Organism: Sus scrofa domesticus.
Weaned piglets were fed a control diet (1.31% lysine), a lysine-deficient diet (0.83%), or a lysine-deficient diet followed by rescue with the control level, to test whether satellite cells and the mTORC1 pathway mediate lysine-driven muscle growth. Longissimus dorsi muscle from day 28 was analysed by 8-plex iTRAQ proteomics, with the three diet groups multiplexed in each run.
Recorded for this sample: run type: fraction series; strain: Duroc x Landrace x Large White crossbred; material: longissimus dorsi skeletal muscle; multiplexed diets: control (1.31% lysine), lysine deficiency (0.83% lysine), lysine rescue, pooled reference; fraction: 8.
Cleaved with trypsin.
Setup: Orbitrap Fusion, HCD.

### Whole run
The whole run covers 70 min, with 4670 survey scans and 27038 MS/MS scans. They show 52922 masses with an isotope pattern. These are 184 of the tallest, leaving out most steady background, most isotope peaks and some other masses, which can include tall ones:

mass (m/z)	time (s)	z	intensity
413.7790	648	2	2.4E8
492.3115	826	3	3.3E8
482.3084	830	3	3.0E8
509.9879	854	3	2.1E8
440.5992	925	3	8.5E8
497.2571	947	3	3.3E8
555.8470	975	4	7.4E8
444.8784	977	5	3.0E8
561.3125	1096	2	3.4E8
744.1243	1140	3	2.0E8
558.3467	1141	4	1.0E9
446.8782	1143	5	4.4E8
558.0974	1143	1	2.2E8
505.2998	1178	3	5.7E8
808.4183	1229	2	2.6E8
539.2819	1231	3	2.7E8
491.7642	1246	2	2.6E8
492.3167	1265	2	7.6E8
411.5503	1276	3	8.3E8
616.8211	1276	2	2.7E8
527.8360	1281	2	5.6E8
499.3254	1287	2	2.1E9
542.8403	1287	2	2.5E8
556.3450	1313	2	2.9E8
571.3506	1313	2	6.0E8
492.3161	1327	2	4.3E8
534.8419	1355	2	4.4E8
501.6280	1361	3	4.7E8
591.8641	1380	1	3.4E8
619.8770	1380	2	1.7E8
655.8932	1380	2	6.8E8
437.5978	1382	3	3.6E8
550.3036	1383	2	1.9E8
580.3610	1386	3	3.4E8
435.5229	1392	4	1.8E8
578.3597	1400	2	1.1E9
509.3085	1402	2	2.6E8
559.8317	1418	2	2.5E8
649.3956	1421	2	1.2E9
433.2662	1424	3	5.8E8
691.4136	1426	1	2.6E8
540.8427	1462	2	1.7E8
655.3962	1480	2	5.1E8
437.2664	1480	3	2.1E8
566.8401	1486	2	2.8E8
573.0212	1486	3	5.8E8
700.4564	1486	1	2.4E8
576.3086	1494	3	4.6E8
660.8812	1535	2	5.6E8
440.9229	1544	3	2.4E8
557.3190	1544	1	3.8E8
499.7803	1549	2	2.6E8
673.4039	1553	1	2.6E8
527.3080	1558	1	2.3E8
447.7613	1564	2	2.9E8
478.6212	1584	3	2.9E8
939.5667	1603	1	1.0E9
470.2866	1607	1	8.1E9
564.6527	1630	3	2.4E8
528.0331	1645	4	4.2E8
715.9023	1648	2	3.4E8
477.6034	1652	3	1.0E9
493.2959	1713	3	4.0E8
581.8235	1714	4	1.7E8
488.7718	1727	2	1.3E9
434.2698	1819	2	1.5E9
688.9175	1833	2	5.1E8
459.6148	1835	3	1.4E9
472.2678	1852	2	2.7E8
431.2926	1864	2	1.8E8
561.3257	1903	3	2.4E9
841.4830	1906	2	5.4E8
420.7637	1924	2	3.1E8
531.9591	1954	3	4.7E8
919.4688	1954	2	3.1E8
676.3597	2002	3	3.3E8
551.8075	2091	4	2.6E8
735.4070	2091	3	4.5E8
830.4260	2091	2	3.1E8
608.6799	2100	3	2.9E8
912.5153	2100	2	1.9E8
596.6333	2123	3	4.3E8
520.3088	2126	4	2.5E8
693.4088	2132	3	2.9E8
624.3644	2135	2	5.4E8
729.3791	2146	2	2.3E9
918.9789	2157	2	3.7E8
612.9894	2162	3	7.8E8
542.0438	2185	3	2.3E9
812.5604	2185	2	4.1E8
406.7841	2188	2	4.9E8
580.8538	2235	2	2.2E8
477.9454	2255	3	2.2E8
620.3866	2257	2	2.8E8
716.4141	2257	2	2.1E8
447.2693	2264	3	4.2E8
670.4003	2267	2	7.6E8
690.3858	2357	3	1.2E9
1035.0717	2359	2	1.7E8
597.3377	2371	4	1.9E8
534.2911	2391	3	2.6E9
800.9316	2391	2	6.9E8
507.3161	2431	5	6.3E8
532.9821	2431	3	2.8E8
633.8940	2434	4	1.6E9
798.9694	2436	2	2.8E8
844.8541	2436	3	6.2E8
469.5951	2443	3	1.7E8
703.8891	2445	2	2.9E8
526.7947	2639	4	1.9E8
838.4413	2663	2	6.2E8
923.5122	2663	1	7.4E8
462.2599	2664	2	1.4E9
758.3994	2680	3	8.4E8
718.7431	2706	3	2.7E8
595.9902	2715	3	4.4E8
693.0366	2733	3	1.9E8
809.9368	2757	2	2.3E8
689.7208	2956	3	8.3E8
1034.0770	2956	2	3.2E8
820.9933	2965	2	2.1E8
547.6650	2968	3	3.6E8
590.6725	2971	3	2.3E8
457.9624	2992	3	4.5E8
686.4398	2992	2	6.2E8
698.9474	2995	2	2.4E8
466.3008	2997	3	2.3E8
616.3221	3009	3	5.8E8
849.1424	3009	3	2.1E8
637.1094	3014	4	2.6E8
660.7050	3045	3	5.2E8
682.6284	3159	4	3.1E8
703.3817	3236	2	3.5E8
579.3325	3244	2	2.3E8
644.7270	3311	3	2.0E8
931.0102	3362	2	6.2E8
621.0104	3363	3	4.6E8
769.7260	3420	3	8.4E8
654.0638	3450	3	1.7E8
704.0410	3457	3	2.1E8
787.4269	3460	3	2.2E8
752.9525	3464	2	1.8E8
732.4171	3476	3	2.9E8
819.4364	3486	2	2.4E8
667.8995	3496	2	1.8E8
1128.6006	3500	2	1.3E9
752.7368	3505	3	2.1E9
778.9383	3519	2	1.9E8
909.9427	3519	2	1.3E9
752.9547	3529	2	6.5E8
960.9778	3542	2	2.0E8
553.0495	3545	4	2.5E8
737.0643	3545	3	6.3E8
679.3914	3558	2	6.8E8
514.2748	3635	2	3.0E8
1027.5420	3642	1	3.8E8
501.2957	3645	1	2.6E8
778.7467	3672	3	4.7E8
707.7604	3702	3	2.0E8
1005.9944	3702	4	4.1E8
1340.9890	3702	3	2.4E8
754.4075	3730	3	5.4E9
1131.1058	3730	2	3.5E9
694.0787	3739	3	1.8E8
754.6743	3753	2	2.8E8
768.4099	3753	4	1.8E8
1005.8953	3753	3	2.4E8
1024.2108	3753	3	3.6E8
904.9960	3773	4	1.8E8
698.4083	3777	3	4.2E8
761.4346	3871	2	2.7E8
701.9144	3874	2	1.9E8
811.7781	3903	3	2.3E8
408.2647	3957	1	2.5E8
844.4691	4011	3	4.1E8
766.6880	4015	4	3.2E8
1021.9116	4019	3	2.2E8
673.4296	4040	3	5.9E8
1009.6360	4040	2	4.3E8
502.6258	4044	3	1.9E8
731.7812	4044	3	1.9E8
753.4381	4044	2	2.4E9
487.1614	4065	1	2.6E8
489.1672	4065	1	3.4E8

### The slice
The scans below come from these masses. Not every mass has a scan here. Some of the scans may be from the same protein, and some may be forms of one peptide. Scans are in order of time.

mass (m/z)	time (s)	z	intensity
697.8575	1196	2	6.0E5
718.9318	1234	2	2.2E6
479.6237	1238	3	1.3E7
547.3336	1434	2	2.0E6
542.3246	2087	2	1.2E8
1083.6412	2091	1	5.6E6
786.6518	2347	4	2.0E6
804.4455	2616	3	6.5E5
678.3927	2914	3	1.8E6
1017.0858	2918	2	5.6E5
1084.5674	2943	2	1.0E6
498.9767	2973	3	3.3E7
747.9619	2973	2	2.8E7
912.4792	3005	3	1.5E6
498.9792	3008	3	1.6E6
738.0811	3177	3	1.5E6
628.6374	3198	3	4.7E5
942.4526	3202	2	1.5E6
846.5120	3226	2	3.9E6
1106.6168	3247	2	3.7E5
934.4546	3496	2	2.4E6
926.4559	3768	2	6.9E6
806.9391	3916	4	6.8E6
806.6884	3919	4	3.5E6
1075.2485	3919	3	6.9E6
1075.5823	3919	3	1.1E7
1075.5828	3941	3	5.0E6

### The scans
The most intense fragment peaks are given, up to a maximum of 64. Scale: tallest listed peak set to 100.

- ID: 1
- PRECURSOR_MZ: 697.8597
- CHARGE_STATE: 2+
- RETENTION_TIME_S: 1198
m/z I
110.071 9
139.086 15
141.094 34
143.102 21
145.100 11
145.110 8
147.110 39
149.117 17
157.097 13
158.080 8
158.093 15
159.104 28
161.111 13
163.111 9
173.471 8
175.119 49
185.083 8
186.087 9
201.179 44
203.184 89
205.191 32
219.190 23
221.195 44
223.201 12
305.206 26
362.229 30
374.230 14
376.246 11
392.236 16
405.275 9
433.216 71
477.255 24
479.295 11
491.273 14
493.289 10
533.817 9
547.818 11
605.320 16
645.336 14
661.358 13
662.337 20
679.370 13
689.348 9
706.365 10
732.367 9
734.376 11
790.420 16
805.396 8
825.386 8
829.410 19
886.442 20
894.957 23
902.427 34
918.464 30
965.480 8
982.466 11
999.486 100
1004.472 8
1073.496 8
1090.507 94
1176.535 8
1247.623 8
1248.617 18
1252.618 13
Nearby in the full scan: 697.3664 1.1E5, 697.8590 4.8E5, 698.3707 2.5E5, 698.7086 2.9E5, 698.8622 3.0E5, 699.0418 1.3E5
Best candidate: (itraq8)-GDQELSNTAR (firm)
Protein: Titin (A0A480SN35)
Peak annotations: 158.093 -> y1-17, 175.119 -> y1, 362.229 -> b1, 477.255 -> b2, 605.320 -> b3, 661.358 -> y6, 689.348 -> prec-17^2, 706.365 -> a4, 734.376 -> b4, 790.420 -> y7, 918.464 -> y8

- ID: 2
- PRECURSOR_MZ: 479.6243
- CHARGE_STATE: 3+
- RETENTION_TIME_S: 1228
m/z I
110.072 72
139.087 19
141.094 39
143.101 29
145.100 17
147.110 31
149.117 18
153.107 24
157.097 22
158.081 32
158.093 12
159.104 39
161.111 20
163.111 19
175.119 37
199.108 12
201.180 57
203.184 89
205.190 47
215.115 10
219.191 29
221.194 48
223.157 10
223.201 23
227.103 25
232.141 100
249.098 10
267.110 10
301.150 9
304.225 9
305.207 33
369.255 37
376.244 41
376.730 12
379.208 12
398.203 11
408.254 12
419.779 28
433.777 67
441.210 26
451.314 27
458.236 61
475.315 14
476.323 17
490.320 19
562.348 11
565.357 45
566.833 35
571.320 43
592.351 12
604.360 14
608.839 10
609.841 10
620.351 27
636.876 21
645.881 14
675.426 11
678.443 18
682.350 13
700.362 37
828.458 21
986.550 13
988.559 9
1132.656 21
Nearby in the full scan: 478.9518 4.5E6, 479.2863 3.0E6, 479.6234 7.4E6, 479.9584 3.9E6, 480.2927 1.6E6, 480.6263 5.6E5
Best candidate: (itraq8)-K(itraq8)ELPEGR (firm)
Protein: Titin (A0A480SN35)
Peak annotations: 158.093 -> y1-17, 175.119 -> y1, 215.115 -> y2-17, 232.141 -> y2, 369.255 -> b1^2, 433.777 -> b2^2, 441.210 -> y4-17, 458.236 -> y4, 490.320 -> b3^2, 571.320 -> y5, 682.350 -> y6-18, 700.362 -> y6

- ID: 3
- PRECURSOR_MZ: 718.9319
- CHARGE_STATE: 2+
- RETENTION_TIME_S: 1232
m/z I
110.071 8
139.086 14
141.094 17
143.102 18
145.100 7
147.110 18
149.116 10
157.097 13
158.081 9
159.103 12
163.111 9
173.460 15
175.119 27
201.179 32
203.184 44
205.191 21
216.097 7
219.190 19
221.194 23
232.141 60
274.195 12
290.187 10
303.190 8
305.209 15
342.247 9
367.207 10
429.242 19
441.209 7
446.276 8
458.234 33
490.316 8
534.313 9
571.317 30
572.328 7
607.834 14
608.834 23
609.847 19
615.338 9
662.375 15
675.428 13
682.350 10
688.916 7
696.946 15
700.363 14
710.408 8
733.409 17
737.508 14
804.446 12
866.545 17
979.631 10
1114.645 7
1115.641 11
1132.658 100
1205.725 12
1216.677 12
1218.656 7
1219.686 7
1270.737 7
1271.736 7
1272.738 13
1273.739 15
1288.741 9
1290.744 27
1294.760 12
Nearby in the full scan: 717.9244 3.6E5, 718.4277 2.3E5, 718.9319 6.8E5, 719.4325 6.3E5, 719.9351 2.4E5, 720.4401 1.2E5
Same neutral mass as scan 2, at another charge and at about the same time. Recurring here: that scan's y1, y2, y4, y5 and y6.
Best candidate: (itraq8)-K(itraq8)ELPEGR (firm)
Protein: Titin (A0A480SN35)
Peak annotations: 175.119 -> y1, 232.141 -> y2, 305.209 -> tag ion, 441.209 -> y4-17, 458.234 -> y4, 571.317 -> y5, 682.350 -> y6-18, 700.363 -> y6, 737.508 -> b1, 866.545 -> b2, 979.631 -> b3, 1205.725 -> b5

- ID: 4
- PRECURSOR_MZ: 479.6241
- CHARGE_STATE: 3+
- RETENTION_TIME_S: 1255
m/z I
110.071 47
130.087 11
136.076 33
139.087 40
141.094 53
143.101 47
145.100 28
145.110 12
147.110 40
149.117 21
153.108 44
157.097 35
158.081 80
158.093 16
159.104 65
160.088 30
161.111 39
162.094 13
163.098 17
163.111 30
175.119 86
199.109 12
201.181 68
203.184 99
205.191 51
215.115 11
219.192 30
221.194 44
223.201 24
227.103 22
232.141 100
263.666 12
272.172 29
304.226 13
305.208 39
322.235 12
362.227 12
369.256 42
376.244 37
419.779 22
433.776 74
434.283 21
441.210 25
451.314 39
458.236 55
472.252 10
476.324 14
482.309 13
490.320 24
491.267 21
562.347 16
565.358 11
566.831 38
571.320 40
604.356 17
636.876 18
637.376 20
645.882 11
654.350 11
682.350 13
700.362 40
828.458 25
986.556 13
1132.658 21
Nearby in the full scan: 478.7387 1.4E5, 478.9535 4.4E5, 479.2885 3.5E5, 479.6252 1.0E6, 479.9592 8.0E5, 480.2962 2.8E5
Same precursor as scan 2 and at about the same time. The peaks in common include that scan's b1^2, b2^2, b3^2, y1, y2, y4, y5 and y6.
Best candidate: (itraq8)-K(itraq8)ELPEGR (good)
Protein: Titin (A0A480SN35)
Peak annotations: 158.093 -> y1-17, 175.119 -> y1, 215.115 -> y2-17, 232.141 -> y2, 369.256 -> b1^2, 433.776 -> b2^2, 441.210 -> y4-17, 458.236 -> y4, 490.320 -> b3^2, 571.320 -> y5, 682.350 -> y6-18, 700.362 -> y6

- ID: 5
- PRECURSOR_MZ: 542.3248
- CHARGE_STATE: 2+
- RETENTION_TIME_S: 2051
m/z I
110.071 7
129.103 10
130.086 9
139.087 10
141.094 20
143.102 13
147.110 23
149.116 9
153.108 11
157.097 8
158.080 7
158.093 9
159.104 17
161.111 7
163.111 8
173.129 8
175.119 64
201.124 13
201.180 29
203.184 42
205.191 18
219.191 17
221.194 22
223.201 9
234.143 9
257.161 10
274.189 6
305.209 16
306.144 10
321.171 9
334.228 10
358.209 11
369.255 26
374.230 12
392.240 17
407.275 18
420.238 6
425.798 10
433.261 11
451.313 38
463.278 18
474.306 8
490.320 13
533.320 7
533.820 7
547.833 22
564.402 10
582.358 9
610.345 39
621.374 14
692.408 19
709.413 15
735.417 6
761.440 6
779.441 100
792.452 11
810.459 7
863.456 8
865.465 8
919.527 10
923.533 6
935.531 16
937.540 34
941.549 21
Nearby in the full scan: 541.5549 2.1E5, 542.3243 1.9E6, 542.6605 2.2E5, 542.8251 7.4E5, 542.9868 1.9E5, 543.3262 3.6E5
Best candidate: (itraq8)-SAFVTVR (firm)
Protein: Titin (A0A480SN35)
Peak annotations: 158.093 -> y1-17, 175.119 -> y1, 257.161 -> y2-17, 274.189 -> y2, 305.209 -> tag ion, 358.209 -> y3-17, 392.240 -> b1, 463.278 -> b2, 474.306 -> y4, 533.320 -> prec-18^2, 533.820 -> prec-17^2, 582.358 -> a3, 610.345 -> b3, 621.374 -> y5, 692.408 -> y6, 709.413 -> b4, 792.452 -> b5-18, 810.459 -> b5

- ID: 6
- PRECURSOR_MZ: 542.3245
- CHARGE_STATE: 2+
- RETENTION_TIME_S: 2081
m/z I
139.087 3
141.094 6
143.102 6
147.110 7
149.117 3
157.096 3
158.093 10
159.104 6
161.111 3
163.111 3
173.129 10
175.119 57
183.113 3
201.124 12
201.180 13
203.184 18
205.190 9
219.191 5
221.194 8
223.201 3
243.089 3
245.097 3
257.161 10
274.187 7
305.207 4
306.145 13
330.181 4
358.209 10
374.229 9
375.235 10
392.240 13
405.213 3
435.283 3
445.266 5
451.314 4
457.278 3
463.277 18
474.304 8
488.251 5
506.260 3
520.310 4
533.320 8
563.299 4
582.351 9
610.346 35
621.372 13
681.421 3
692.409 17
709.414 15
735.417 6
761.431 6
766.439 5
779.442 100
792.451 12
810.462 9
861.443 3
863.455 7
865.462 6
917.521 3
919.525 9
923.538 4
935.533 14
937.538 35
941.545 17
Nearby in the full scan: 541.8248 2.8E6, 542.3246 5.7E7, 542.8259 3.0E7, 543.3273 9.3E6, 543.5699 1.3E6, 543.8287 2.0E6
The same precursor as scan 5 and at about the same time. Recurring here: scan 5's b3, b4, b5, y1, y2, y4, y5 and y6.
Best candidate: (itraq8)-SAFVTVR (firm)
Protein: Titin (A0A480SN35)
Peak annotations: 158.093 -> y1-17, 173.129 -> internal VT-28, 175.119 -> y1, 183.113 -> internal VT-18, 201.124 -> internal VT, 257.161 -> y2-17, 274.187 -> y2, 358.209 -> y3-17, 375.235 -> y3, 435.283 -> a2, 445.266 -> b2-18, 457.278 -> y4-17, 463.277 -> b2, 474.304 -> y4, 533.320 -> prec-18^2, 582.351 -> a3, 610.346 -> b3, 621.372 -> y5, 681.421 -> a4, 692.409 -> y6, 709.414 -> b4, 792.451 -> b5-18, 810.462 -> b5

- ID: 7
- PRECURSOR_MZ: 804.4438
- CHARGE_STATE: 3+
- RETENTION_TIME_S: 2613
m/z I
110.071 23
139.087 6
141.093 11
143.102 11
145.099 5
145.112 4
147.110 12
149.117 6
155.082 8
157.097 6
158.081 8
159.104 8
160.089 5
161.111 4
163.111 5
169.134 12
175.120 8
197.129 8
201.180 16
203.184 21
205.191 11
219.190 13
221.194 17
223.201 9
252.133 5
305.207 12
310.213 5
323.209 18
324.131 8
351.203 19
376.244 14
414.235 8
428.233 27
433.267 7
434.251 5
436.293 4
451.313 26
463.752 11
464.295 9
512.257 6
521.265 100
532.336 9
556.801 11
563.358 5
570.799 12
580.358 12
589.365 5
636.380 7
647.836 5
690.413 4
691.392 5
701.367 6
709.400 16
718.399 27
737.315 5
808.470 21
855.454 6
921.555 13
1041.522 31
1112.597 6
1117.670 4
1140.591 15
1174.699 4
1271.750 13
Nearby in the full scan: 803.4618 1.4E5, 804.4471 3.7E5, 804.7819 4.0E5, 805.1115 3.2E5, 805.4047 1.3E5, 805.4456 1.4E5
Best candidate: (itraq8)-AGVGEHADVPGPVIVEEK(itraq8) (firm)
Protein: Titin (A0A480SN35)
Peak annotations: 110.071 -> immonium H, 155.082 -> internal PG, 157.097 -> internal GV, 169.134 -> internal VP-28, 197.129 -> internal VP, 252.133 -> internal PGP, 310.213 -> internal PVI, 324.131 -> internal GEH, 351.203 -> internal VPGP, 376.244 -> b1, 428.233 -> b6^2, 433.267 -> b2, 451.313 -> y1, 463.752 -> b7^2, 512.257 -> b8-18^2, 521.265 -> b8^2, 532.336 -> b3, 570.799 -> b9^2, 580.358 -> y2, 589.365 -> b4, 636.380 -> y9^2, 647.836 -> b11^2, 691.392 -> y3-18, 709.400 -> y3, 718.399 -> b5, 808.470 -> y4, 855.454 -> b6, 921.555 -> y5, 1041.522 -> b8, 1112.597 -> a9, 1117.670 -> y7, 1140.591 -> b9, 1174.699 -> y8, 1271.750 -> y9

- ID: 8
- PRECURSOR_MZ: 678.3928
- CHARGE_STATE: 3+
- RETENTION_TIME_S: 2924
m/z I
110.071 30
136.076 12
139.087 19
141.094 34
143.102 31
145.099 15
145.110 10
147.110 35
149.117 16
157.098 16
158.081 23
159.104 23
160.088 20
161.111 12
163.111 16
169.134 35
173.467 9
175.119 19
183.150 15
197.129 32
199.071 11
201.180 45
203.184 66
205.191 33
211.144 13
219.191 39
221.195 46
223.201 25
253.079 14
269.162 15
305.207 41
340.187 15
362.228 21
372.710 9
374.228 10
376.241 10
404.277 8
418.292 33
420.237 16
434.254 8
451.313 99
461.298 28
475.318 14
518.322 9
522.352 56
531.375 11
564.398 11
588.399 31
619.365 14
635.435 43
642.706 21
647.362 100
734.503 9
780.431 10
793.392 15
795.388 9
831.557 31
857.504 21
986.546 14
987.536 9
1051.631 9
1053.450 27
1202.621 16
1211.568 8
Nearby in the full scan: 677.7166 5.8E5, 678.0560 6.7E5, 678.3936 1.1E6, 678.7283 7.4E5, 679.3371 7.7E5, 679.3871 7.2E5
Best candidate: (itraq8)-GVGEPLESEPVIAK(itraq8) (firm)
Protein: Titin (A0A480SN35)
Peak annotations: 340.187 -> internal EPL, 362.228 -> b1, 451.313 -> y1, 461.298 -> b2, 518.322 -> b3, 522.352 -> y2, 619.365 -> a4, 635.435 -> y3, 647.362 -> b4, 734.503 -> y4, 831.557 -> y5, 857.504 -> b6, 986.546 -> b7, 1202.621 -> b9

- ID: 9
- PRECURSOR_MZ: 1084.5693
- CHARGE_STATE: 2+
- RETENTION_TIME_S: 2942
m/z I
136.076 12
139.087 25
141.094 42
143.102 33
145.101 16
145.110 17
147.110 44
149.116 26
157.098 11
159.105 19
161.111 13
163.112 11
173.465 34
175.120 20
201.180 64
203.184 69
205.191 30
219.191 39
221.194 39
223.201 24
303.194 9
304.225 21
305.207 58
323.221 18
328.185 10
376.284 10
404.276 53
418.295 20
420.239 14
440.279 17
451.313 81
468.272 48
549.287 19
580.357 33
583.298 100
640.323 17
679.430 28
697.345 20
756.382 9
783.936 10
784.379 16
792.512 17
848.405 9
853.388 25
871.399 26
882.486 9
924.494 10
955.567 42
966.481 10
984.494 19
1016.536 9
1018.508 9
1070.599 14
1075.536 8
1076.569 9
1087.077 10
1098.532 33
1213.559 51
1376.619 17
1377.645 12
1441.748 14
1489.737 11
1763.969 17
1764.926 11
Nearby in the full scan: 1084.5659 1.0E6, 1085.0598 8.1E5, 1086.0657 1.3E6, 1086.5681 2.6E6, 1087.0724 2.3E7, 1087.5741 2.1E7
Best candidate: (itraq8)-YDGGSSINN(deam)YIVEK(itraq8) (firm)
Protein: Titin (A0A480SN35)
Peak annotations: 136.076 -> immonium Y, 440.279 -> a1, 451.313 -> y1, 468.272 -> b1, 580.357 -> y2, 583.298 -> b2, 640.323 -> b3, 679.430 -> y3, 697.345 -> b4, 756.382 -> a5, 784.379 -> b5, 792.512 -> y4, 853.388 -> b6-18, 871.399 -> b6, 955.567 -> y5, 966.481 -> b7-18, 984.494 -> b7, 1070.599 -> y6, 1098.532 -> b8, 1213.559 -> b9, 1376.619 -> b10, 1489.737 -> b11

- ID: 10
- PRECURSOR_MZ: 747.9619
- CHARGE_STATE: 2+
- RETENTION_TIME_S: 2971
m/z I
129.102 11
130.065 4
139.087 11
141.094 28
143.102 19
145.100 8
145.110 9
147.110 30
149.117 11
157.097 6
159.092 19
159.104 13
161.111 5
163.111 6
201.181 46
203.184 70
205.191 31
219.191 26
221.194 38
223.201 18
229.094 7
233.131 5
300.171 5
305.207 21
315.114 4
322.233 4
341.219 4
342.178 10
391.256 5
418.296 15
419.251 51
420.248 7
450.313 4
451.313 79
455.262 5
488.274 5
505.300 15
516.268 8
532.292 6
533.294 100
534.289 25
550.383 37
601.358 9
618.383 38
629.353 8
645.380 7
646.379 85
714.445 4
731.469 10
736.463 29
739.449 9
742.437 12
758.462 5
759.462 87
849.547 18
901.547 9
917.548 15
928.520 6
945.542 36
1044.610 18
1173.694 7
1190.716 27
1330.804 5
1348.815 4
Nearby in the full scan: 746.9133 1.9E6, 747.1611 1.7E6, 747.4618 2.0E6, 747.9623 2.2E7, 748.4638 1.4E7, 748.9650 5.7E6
Best candidate: (itraq8)-NNILWVK(itraq8) (firm)
Protein: Titin (A0A480SN35)
Peak annotations: 159.092 -> immonium W, 300.171 -> internal LW, 341.219 -> internal NIL, 391.256 -> a1, 419.251 -> b1, 451.313 -> y1, 505.300 -> a2, 516.268 -> b2-17, 533.294 -> b2, 550.383 -> y2, 618.383 -> a3, 629.353 -> b3-17, 646.379 -> b3, 731.469 -> a4, 736.463 -> y3, 739.449 -> prec-17^2, 742.437 -> b4-17, 759.462 -> b4, 849.547 -> y4, 917.548 -> a5, 928.520 -> b5-17, 945.542 -> b5, 1044.610 -> b6

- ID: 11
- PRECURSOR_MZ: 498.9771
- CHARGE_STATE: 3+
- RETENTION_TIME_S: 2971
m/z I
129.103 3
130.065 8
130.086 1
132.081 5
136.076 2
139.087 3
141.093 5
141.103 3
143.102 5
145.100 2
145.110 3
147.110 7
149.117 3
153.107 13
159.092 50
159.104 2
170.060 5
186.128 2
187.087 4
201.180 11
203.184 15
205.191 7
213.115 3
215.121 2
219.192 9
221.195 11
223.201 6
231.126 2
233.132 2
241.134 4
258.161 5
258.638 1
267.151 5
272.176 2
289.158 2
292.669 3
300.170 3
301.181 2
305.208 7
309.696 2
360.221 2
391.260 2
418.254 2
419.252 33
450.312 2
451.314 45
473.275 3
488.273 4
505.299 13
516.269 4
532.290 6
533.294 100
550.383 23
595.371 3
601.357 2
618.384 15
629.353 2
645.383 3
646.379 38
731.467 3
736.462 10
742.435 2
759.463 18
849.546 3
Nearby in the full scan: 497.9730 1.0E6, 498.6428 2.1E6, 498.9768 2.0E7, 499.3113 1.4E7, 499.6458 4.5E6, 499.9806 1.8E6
The same neutral mass as scan 10, at another charge and at about the same time. Recurring here: that scan's b1, b2, b3, b4, y1, y2, y3 and y4.
Best candidate: (itraq8)-NNILWVK(itraq8) (firm)
Protein: Titin (A0A480SN35)
Peak annotations: 159.092 -> immonium W, 272.176 -> internal LW-28, 300.170 -> internal LW, 305.208 -> tag ion, 360.221 -> y3-17^2, 391.260 -> a1, 419.252 -> b1, 451.314 -> y1, 505.299 -> a2, 516.269 -> b2-17, 533.294 -> b2, 550.383 -> y2, 618.384 -> a3, 629.353 -> b3-17, 646.379 -> b3, 731.467 -> a4, 736.462 -> y3, 742.435 -> b4-17, 759.463 -> b4, 849.546 -> y4

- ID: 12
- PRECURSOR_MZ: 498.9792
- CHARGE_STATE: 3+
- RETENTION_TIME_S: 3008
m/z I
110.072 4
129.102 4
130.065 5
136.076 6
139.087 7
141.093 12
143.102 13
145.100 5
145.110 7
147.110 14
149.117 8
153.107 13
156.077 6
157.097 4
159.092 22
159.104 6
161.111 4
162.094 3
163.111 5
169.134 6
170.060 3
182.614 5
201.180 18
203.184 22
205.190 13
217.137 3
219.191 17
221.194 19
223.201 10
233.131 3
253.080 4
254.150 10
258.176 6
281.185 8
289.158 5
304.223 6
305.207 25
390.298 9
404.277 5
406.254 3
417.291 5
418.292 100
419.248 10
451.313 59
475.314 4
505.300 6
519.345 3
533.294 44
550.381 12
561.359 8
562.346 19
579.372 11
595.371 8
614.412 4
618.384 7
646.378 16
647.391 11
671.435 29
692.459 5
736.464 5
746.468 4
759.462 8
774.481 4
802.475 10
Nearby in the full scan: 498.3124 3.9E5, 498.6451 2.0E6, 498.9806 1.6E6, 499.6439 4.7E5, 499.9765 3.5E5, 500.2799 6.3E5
The same precursor as scan 11. The peaks in common include scan 11's b1, b2, b3, b4, y1, y2 and y3.
Best candidate: (itraq8)-NNILWVK(itraq8) (good)
Protein: Titin (A0A480SN35)
Peak annotations: 159.092 -> immonium W, 305.207 -> tag ion, 419.248 -> b1, 451.313 -> y1, 505.300 -> a2, 533.294 -> b2, 550.381 -> y2, 618.384 -> a3, 646.378 -> b3, 736.464 -> y3, 759.462 -> b4
Further peaks fit a co-eluting peptide: (itraq8)-LPVGMIQK(itraq8), charge 3, m/z 498.65; its peaks: 579.372 -> y2, 614.412 -> b3, 671.435 -> b4, 692.459 -> y3, 802.475 -> b5

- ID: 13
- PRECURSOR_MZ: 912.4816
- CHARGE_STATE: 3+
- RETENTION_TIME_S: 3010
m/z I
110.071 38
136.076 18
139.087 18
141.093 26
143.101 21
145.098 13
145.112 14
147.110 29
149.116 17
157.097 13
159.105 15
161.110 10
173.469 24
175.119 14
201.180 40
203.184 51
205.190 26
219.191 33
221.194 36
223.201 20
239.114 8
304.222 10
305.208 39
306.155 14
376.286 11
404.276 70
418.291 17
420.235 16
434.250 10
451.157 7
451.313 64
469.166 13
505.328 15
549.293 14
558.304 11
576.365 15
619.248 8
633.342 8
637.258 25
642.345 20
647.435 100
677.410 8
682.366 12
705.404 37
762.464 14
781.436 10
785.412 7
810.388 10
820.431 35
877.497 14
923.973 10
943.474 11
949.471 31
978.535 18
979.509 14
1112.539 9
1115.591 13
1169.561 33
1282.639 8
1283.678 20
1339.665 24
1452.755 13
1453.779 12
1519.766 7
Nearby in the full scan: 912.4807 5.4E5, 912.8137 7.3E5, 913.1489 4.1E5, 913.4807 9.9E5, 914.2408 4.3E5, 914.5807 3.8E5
Best candidate: (itraq8)-VTAEN(deam)EYGIGLPAHTDDPVK(itraq8) (firm)
Protein: Titin (A0A480SN35)
Peak annotations: 110.071 -> immonium H, 136.076 -> immonium Y, 239.114 -> internal HT, 306.155 -> internal PAH, 376.286 -> a1, 404.276 -> b1, 451.313 -> y1, 469.166 -> internal HTDD, 505.328 -> b2, 549.293 -> y7-18^2, 558.304 -> y7^2, 576.365 -> b3, 633.342 -> y9-18^2, 637.258 -> internal PAHTDD, 642.345 -> y9^2, 647.435 -> y3, 677.410 -> a4, 705.404 -> b4, 762.464 -> y4, 820.431 -> b5, 877.497 -> y5, 949.471 -> b6, 978.535 -> y6, 1112.539 -> b7, 1115.591 -> y7, 1169.561 -> b8, 1282.639 -> b9, 1283.678 -> y9, 1339.665 -> b10, 1452.755 -> b11, 1453.779 -> y11

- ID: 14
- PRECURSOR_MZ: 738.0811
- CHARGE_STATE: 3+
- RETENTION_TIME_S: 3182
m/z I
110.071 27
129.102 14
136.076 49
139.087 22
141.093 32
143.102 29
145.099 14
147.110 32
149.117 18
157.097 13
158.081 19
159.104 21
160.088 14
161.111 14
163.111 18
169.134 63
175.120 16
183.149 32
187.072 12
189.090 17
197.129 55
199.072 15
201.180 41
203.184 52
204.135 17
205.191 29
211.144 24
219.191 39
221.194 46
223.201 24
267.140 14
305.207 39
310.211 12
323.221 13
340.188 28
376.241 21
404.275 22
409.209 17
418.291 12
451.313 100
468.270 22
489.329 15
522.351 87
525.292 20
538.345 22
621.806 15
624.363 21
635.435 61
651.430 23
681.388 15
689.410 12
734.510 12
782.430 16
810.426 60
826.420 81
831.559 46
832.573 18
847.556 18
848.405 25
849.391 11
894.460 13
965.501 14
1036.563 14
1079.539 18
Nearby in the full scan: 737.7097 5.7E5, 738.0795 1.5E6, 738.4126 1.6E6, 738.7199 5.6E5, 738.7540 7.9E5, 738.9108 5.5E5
Compared with scan 8, the neutral mass is about 179.06 Da heavier. Shared peaks include scan 8's y1, y2, y3, y4 and y5. Shifted by that mass: scan 8's b6 to 1036.563 (b7 here).
Best candidate: (itraq8)-YGVGEP(ox)LESEPVIAK(itraq8) (fair)
Protein: Titin (A0A480SN35), if the peptide is right
Peak annotations: 136.076 -> immonium Y, 310.211 -> internal PVI, 451.313 -> y1, 468.270 -> b1, 522.351 -> y2, 525.292 -> b2, 624.363 -> b3, 635.435 -> y3, 681.388 -> b4, 734.510 -> y4, 782.430 -> a5, 810.426 -> b5, 831.559 -> y5, 1036.563 -> b7

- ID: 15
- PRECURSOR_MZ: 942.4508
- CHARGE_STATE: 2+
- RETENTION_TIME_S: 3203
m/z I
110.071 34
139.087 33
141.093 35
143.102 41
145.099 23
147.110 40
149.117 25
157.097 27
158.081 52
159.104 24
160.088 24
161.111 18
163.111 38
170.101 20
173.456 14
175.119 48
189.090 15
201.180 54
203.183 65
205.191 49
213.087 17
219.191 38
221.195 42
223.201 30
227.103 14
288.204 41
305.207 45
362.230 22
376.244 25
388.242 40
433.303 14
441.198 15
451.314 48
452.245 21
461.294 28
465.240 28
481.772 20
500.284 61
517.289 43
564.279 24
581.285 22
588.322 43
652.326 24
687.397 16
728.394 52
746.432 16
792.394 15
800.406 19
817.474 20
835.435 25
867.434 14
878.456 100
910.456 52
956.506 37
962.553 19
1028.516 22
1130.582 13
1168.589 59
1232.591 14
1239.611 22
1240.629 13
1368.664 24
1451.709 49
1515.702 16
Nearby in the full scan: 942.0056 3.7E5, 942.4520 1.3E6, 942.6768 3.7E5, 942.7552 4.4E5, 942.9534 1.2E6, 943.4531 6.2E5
Best candidate: (itraq8)-M(ox)EAPDLDLDM(ox)ELR (good)
Protein: Titin (A0A480SN35)
Peak annotations: 175.119 -> y1, 288.204 -> y2, 452.245 -> b1, 500.284 -> y4-64, 517.289 -> b2-64, 564.279 -> y4, 581.285 -> b2, 652.326 -> b3, 728.394 -> y6-64, 792.394 -> y6, 800.406 -> b5-64, 910.456 -> prec-64^2, 956.506 -> y8-64, 1028.516 -> b7-64, 1168.589 -> y10-64, 1232.591 -> y10, 1368.664 -> y12-64

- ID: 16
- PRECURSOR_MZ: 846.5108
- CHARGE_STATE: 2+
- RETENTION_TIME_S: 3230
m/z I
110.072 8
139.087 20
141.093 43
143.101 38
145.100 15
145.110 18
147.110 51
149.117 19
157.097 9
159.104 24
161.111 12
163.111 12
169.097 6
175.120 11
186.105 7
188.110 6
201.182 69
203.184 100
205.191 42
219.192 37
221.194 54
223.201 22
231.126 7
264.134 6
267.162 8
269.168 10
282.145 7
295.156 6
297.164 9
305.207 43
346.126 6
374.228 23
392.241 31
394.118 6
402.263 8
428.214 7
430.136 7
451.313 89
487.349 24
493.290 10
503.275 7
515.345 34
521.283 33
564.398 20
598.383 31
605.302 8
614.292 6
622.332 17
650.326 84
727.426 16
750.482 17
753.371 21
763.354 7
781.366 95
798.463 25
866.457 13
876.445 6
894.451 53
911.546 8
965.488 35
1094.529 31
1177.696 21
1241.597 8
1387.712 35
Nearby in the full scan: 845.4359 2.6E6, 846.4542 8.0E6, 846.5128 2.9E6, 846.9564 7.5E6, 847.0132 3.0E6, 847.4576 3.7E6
Best candidate: (itraq8)-PIPTTQWIK(itraq8) (tentative)
Protein: Titin (A0A480SN35), if the peptide is right
Peak annotations: 402.263 -> b1, 451.313 -> y1, 487.349 -> a2, 515.345 -> b2, 564.398 -> y2, 750.482 -> y3, 1177.696 -> y7

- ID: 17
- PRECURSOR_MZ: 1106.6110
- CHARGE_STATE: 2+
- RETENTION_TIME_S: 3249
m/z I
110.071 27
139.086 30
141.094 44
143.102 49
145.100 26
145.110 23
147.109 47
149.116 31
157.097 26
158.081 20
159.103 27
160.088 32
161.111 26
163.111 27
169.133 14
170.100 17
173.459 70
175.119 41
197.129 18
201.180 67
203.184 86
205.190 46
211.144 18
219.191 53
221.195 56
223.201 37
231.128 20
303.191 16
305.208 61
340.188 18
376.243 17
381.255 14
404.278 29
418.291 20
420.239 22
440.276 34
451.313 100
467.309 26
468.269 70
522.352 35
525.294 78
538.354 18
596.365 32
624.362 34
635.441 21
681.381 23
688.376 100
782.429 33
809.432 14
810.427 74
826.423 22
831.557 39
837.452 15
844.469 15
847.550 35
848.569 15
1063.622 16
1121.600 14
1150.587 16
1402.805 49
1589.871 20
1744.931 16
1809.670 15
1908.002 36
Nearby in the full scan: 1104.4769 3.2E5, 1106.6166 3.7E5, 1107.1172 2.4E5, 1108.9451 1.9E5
Compared with scan 8, the neutral mass is about 179.05 Da heavier. Recurring here: scan 8's y1, y2 and y3.
Best candidate: (itraq8)-YGVGEPLESEP(ox)VIAK(itraq8) (fair)
Protein: Titin (A0A480SN35), if the peptide is right
Peak annotations: 305.208 -> tag ion, 440.276 -> a1, 451.313 -> y1, 468.269 -> b1, 522.352 -> y2, 525.294 -> b2, 596.365 -> a3, 624.362 -> b3, 635.441 -> y3, 681.381 -> b4, 782.429 -> a5, 810.427 -> b5, 844.469 -> y13^2, 847.550 -> y5, 1063.622 -> y7, 1402.805 -> y10, 1744.931 -> y14

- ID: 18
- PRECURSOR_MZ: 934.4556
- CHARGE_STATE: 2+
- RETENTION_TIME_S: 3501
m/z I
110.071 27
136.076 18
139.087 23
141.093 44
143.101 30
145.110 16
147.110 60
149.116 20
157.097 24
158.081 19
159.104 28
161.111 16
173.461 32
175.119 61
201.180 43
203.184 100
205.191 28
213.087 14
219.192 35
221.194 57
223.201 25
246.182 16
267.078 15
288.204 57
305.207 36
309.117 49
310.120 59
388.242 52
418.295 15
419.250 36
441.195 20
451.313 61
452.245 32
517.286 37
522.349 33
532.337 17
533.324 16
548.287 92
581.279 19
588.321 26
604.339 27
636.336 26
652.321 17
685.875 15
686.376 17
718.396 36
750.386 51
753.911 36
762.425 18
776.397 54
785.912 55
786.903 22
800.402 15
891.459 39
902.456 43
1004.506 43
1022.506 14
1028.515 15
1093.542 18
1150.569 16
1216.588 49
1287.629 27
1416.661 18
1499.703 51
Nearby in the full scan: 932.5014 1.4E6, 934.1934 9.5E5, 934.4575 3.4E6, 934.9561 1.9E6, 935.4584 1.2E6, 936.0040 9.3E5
Relative to scan 15, the neutral mass is about 15.99 Da lighter. Shared peaks include that scan's b1, b3, y1 and y2. Moved by the same mass: that scan's y4 to 548.287, y6 to 776.397, y10 to 1216.588.
Best candidate: (itraq8)-M(ox)EAPDLDLDMELR (firm)
Protein: Titin (A0A480SN35)
Peak annotations: 175.119 -> y1, 288.204 -> y2, 441.195 -> internal PDLD, 452.245 -> b1, 548.287 -> y4, 652.321 -> b3, 776.397 -> y6, 902.456 -> prec-64^2, 1004.506 -> y8, 1028.515 -> b7-64, 1216.588 -> y10, 1287.629 -> y11, 1416.661 -> y12

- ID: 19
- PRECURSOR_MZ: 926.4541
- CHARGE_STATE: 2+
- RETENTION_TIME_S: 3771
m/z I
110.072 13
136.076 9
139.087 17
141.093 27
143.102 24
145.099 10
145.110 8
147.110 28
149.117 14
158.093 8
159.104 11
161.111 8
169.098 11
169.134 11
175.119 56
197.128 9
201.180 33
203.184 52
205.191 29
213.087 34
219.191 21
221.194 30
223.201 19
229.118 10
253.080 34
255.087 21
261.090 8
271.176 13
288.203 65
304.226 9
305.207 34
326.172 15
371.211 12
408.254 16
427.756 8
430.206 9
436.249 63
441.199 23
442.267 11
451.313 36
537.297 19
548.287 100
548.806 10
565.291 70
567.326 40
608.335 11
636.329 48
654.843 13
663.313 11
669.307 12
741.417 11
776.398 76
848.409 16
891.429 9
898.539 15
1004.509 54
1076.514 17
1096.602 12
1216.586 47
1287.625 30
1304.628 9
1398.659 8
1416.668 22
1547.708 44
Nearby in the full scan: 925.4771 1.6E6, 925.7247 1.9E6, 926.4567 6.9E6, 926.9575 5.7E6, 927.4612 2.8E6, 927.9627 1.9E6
Against scan 18, this peptide measures about 16.00 Da lighter. The peaks in common include scan 18's y1, y2, y4, y6, y8, y10, y11 and y12. Shifted by that mass: that scan's b1 to 436.249, b3 to 636.329.
Best candidate: (itraq8)-MEAPDLDLDMELR (firm)
Protein: Titin (A0A480SN35)
Peak annotations: 158.093 -> y1-17, 169.098 -> internal AP, 175.119 -> y1, 213.087 -> internal PD, 229.118 -> internal DL, 261.090 -> internal ME, 271.176 -> y2-17, 288.203 -> y2, 326.172 -> internal PDL, 408.254 -> a1, 436.249 -> b1, 441.199 -> internal PDLD, 537.297 -> a2, 548.287 -> y4, 565.291 -> b2, 608.335 -> a3, 636.329 -> b3, 663.313 -> y5, 669.307 -> internal PDLDLD, 776.398 -> y6, 848.409 -> b5, 891.429 -> y7, 1004.509 -> y8, 1076.514 -> b7, 1216.586 -> y10, 1287.625 -> y11, 1304.628 -> b9, 1398.659 -> y12-18, 1416.668 -> y12

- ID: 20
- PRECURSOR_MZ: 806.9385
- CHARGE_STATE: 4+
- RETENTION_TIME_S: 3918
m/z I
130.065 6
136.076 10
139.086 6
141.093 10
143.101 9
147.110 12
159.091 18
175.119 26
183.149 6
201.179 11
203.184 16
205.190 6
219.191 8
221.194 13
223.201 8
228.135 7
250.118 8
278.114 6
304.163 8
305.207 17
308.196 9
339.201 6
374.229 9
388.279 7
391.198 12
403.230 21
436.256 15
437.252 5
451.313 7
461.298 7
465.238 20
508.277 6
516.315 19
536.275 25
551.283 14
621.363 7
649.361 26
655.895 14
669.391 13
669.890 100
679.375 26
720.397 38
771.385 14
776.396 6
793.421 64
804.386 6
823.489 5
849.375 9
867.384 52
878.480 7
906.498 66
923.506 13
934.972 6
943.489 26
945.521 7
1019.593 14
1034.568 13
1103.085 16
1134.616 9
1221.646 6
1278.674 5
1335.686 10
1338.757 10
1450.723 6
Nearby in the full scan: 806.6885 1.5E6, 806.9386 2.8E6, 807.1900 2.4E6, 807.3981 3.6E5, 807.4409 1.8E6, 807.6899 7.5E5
Best candidate: (itraq8)-C(cam)ALAWK(itraq8)PPLQDGGSDIINYIVER selected as M+1 (firm)
Protein: Titin (A0A480SN35)
Peak annotations: 136.076 -> immonium Y, 159.091 -> immonium W, 175.119 -> y1, 228.135 -> internal IN, 250.118 -> internal NY-28, 278.114 -> internal NY, 304.163 -> y2, 308.196 -> internal PPL, 339.201 -> internal PLQ, 391.198 -> internal INY, 403.230 -> y3, 436.256 -> internal PPLQ, 437.252 -> a1, 465.238 -> b1, 508.277 -> a2, 516.315 -> y4, 536.275 -> b2, 551.283 -> internal PPLQD, 621.363 -> a3, 649.361 -> b3, 669.890 -> b6^2, 679.375 -> y5, 720.397 -> b4, 776.396 -> y6-17, 793.421 -> y6, 823.489 -> b9^2, 906.498 -> b5, 934.972 -> y17-17^2, 943.489 -> y17^2, 1019.593 -> y8, 1103.085 -> b15^2, 1134.616 -> y9, 1221.646 -> y10, 1278.674 -> y11, 1335.686 -> y12, 1338.757 -> b6, 1450.723 -> y13

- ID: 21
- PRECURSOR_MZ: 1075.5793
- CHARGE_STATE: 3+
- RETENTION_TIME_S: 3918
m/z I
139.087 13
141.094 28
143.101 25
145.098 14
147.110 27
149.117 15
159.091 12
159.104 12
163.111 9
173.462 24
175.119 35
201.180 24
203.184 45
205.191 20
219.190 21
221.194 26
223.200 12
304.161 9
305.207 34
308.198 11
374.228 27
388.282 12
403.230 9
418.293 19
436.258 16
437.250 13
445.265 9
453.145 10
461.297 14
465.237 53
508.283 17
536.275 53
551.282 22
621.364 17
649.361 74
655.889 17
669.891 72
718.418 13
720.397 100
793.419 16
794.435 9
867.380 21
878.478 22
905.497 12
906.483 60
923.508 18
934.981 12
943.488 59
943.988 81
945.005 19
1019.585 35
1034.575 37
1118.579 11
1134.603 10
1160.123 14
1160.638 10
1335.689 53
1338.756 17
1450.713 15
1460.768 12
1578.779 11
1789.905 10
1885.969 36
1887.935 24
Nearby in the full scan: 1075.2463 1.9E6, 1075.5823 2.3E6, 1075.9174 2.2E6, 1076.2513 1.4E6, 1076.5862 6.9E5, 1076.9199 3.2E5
Best candidate: (itraq8)-C(cam)ALAWK(itraq8)PPLQDGGSDIINYIVER selected as M+1 (firm)
Protein: Titin (A0A480SN35)
Peak annotations: 159.091 -> immonium W, 175.119 -> y1, 304.161 -> y2, 308.198 -> internal PPL, 403.230 -> y3, 436.258 -> internal PPLQ, 437.250 -> a1, 465.237 -> b1, 508.283 -> a2, 536.275 -> b2, 551.282 -> internal PPLQD, 621.364 -> a3, 649.361 -> b3, 669.891 -> b6^2, 718.418 -> b7^2, 720.397 -> b4, 793.419 -> y6, 878.478 -> a5, 906.483 -> b5, 934.981 -> y17-17^2, 943.488 -> y17^2, 943.988 -> y17^2 13C, 1019.585 -> y8, 1134.603 -> y9, 1335.689 -> y12, 1338.756 -> b6, 1450.713 -> y13, 1460.768 -> b21^2, 1578.779 -> y14, 1885.969 -> y17

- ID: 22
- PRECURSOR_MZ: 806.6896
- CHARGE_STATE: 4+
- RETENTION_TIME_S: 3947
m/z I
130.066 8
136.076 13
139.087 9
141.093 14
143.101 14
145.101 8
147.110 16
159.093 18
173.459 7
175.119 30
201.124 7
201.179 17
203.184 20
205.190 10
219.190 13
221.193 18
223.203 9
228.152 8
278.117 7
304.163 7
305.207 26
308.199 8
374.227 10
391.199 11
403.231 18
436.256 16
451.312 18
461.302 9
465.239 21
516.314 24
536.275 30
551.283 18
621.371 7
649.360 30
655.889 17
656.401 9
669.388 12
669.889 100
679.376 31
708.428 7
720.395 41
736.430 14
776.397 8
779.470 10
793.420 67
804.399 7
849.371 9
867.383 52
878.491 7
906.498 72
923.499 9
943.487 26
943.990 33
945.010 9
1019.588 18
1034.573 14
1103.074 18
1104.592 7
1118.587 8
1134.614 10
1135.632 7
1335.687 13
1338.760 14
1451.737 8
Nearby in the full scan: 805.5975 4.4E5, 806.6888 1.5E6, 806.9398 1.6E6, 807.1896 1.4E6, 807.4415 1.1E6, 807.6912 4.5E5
Best candidate: (itraq8)-C(cam)ALAWK(itraq8)PPLQDGGSDIINYIVER (firm)
Protein: Titin (A0A480SN35)
Peak annotations: 136.076 -> immonium Y, 159.093 -> immonium W, 175.119 -> y1, 304.163 -> y2, 391.199 -> internal INY, 403.231 -> y3, 436.256 -> internal PPLQ, 465.239 -> b1, 516.314 -> y4, 536.275 -> b2, 551.283 -> internal PPLQD, 621.371 -> a3, 649.360 -> b3, 669.889 -> b6^2, 679.376 -> y5, 720.395 -> b4, 776.397 -> y6-17, 793.420 -> y6, 906.498 -> b5, 943.487 -> y17^2, 943.990 -> y17^2 13C, 1019.588 -> y8, 1103.074 -> b15^2, 1134.614 -> y9, 1335.687 -> y12, 1338.760 -> b6

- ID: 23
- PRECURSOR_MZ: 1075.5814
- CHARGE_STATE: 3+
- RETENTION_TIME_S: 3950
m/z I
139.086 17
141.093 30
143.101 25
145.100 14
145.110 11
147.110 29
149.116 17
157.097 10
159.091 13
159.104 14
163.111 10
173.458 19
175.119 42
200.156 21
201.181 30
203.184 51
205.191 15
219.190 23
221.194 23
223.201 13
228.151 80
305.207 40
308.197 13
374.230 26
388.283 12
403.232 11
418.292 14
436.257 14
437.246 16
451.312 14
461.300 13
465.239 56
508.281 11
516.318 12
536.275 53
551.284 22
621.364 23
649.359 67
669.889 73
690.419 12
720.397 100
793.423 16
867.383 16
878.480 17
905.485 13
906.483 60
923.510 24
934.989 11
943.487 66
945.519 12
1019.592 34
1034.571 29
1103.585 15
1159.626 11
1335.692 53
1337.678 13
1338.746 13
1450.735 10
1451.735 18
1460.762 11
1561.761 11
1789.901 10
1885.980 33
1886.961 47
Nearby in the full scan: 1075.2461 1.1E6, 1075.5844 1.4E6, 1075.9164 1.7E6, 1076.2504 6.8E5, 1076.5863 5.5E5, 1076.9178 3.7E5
Best candidate: (itraq8)-C(cam)ALAWK(itraq8)PPLQDGGSDIINYIVER selected as M+1 (good); alternatively (itraq8)-C(cam)ALAWK(itraq8)PPLQ(deam)DGGSDIINYIVER (speculative)
The extra dalton could be deamidation or an isotope peak.
Protein: Titin (A0A480SN35)
Peak annotations (top candidate): 159.091 -> immonium W, 175.119 -> y1, 308.197 -> internal PPL, 403.232 -> y3, 436.257 -> internal PPLQ, 437.246 -> a1, 465.239 -> b1, 508.281 -> a2, 516.318 -> y4, 536.275 -> b2, 551.284 -> internal PPLQD, 621.364 -> a3, 649.359 -> b3, 669.889 -> b6^2, 720.397 -> b4, 793.423 -> y6, 906.483 -> b5, 934.989 -> y17-17^2, 943.487 -> y17^2, 1019.592 -> y8, 1159.626 -> b16^2, 1335.692 -> y12, 1450.735 -> y13, 1451.735 -> y13 13C, 1561.761 -> y14-17, 1885.980 -> y17

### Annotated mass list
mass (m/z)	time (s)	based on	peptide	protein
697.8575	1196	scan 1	(itraq8)-GDQELSNTAR	Titin (A0A480SN35)
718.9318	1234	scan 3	(itraq8)-K(itraq8)ELPEGR	Titin (A0A480SN35)
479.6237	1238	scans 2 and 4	(itraq8)-K(itraq8)ELPEGR	Titin (A0A480SN35)
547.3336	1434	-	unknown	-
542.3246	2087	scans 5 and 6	(itraq8)-SAFVTVR	Titin (A0A480SN35)
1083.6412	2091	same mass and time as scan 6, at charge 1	(itraq8)-SAFVTVR	Titin (A0A480SN35)
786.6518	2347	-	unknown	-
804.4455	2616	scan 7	(itraq8)-AGVGEHADVPGPVIVEEK(itraq8)	Titin (A0A480SN35)
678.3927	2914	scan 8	(itraq8)-GVGEPLESEPVIAK(itraq8)	Titin (A0A480SN35)
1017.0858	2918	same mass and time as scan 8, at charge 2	(itraq8)-GVGEPLESEPVIAK(itraq8)	Titin (A0A480SN35)
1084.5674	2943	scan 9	(itraq8)-YDGGSSINN(deam)YIVEK(itraq8)	Titin (A0A480SN35)
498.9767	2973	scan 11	(itraq8)-NNILWVK(itraq8)	Titin (A0A480SN35)
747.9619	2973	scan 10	(itraq8)-NNILWVK(itraq8)	Titin (A0A480SN35)
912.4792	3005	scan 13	(itraq8)-VTAEN(deam)EYGIGLPAHTDDPVK(itraq8)	Titin (A0A480SN35)
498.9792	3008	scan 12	(itraq8)-NNILWVK(itraq8)	Titin (A0A480SN35)
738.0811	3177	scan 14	(itraq8)-YGVGEP(ox)LESEPVIAK(itraq8) (uncertain)	Titin (A0A480SN35), if the peptide is right
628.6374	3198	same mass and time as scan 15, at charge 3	(itraq8)-M(ox)EAPDLDLDM(ox)ELR	Titin (A0A480SN35)
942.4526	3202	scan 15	(itraq8)-M(ox)EAPDLDLDM(ox)ELR	Titin (A0A480SN35)
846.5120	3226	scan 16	(itraq8)-PIPTTQWIK(itraq8) (uncertain)	Titin (A0A480SN35), if the peptide is right
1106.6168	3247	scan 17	(itraq8)-YGVGEPLESEP(ox)VIAK(itraq8) (uncertain)	Titin (A0A480SN35), if the peptide is right
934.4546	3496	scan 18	(itraq8)-M(ox)EAPDLDLDMELR	Titin (A0A480SN35)
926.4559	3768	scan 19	(itraq8)-MEAPDLDLDMELR	Titin (A0A480SN35)
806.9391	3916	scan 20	(itraq8)-C(cam)ALAWK(itraq8)PPLQDGGSDIINYIVER selected as M+1	Titin (A0A480SN35)
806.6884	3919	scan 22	(itraq8)-C(cam)ALAWK(itraq8)PPLQDGGSDIINYIVER	Titin (A0A480SN35)
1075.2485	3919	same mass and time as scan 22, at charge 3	(itraq8)-C(cam)ALAWK(itraq8)PPLQDGGSDIINYIVER	Titin (A0A480SN35)
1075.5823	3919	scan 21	(itraq8)-C(cam)ALAWK(itraq8)PPLQDGGSDIINYIVER selected as M+1	Titin (A0A480SN35)
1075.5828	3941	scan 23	(itraq8)-C(cam)ALAWK(itraq8)PPLQDGGSDIINYIVER selected as M+1	Titin (A0A480SN35)

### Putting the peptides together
- Scans 1, 2, 3, 4, 5, 6, 7, 8, 9, 10, 11, 12, 13, 15, 18, 19, 20, 21, 22 and 23: 10 peptides of Titin (A0A480SN35). These scans cover residues 17042-17055, 17158-17164, 17253-17259, 17355-17364, 17429-17451, 17493-17506, 17694-17724, 17798-17804 and 17882-17901 of its 28113 residues. Scans 14, 16 and 17 may belong here too.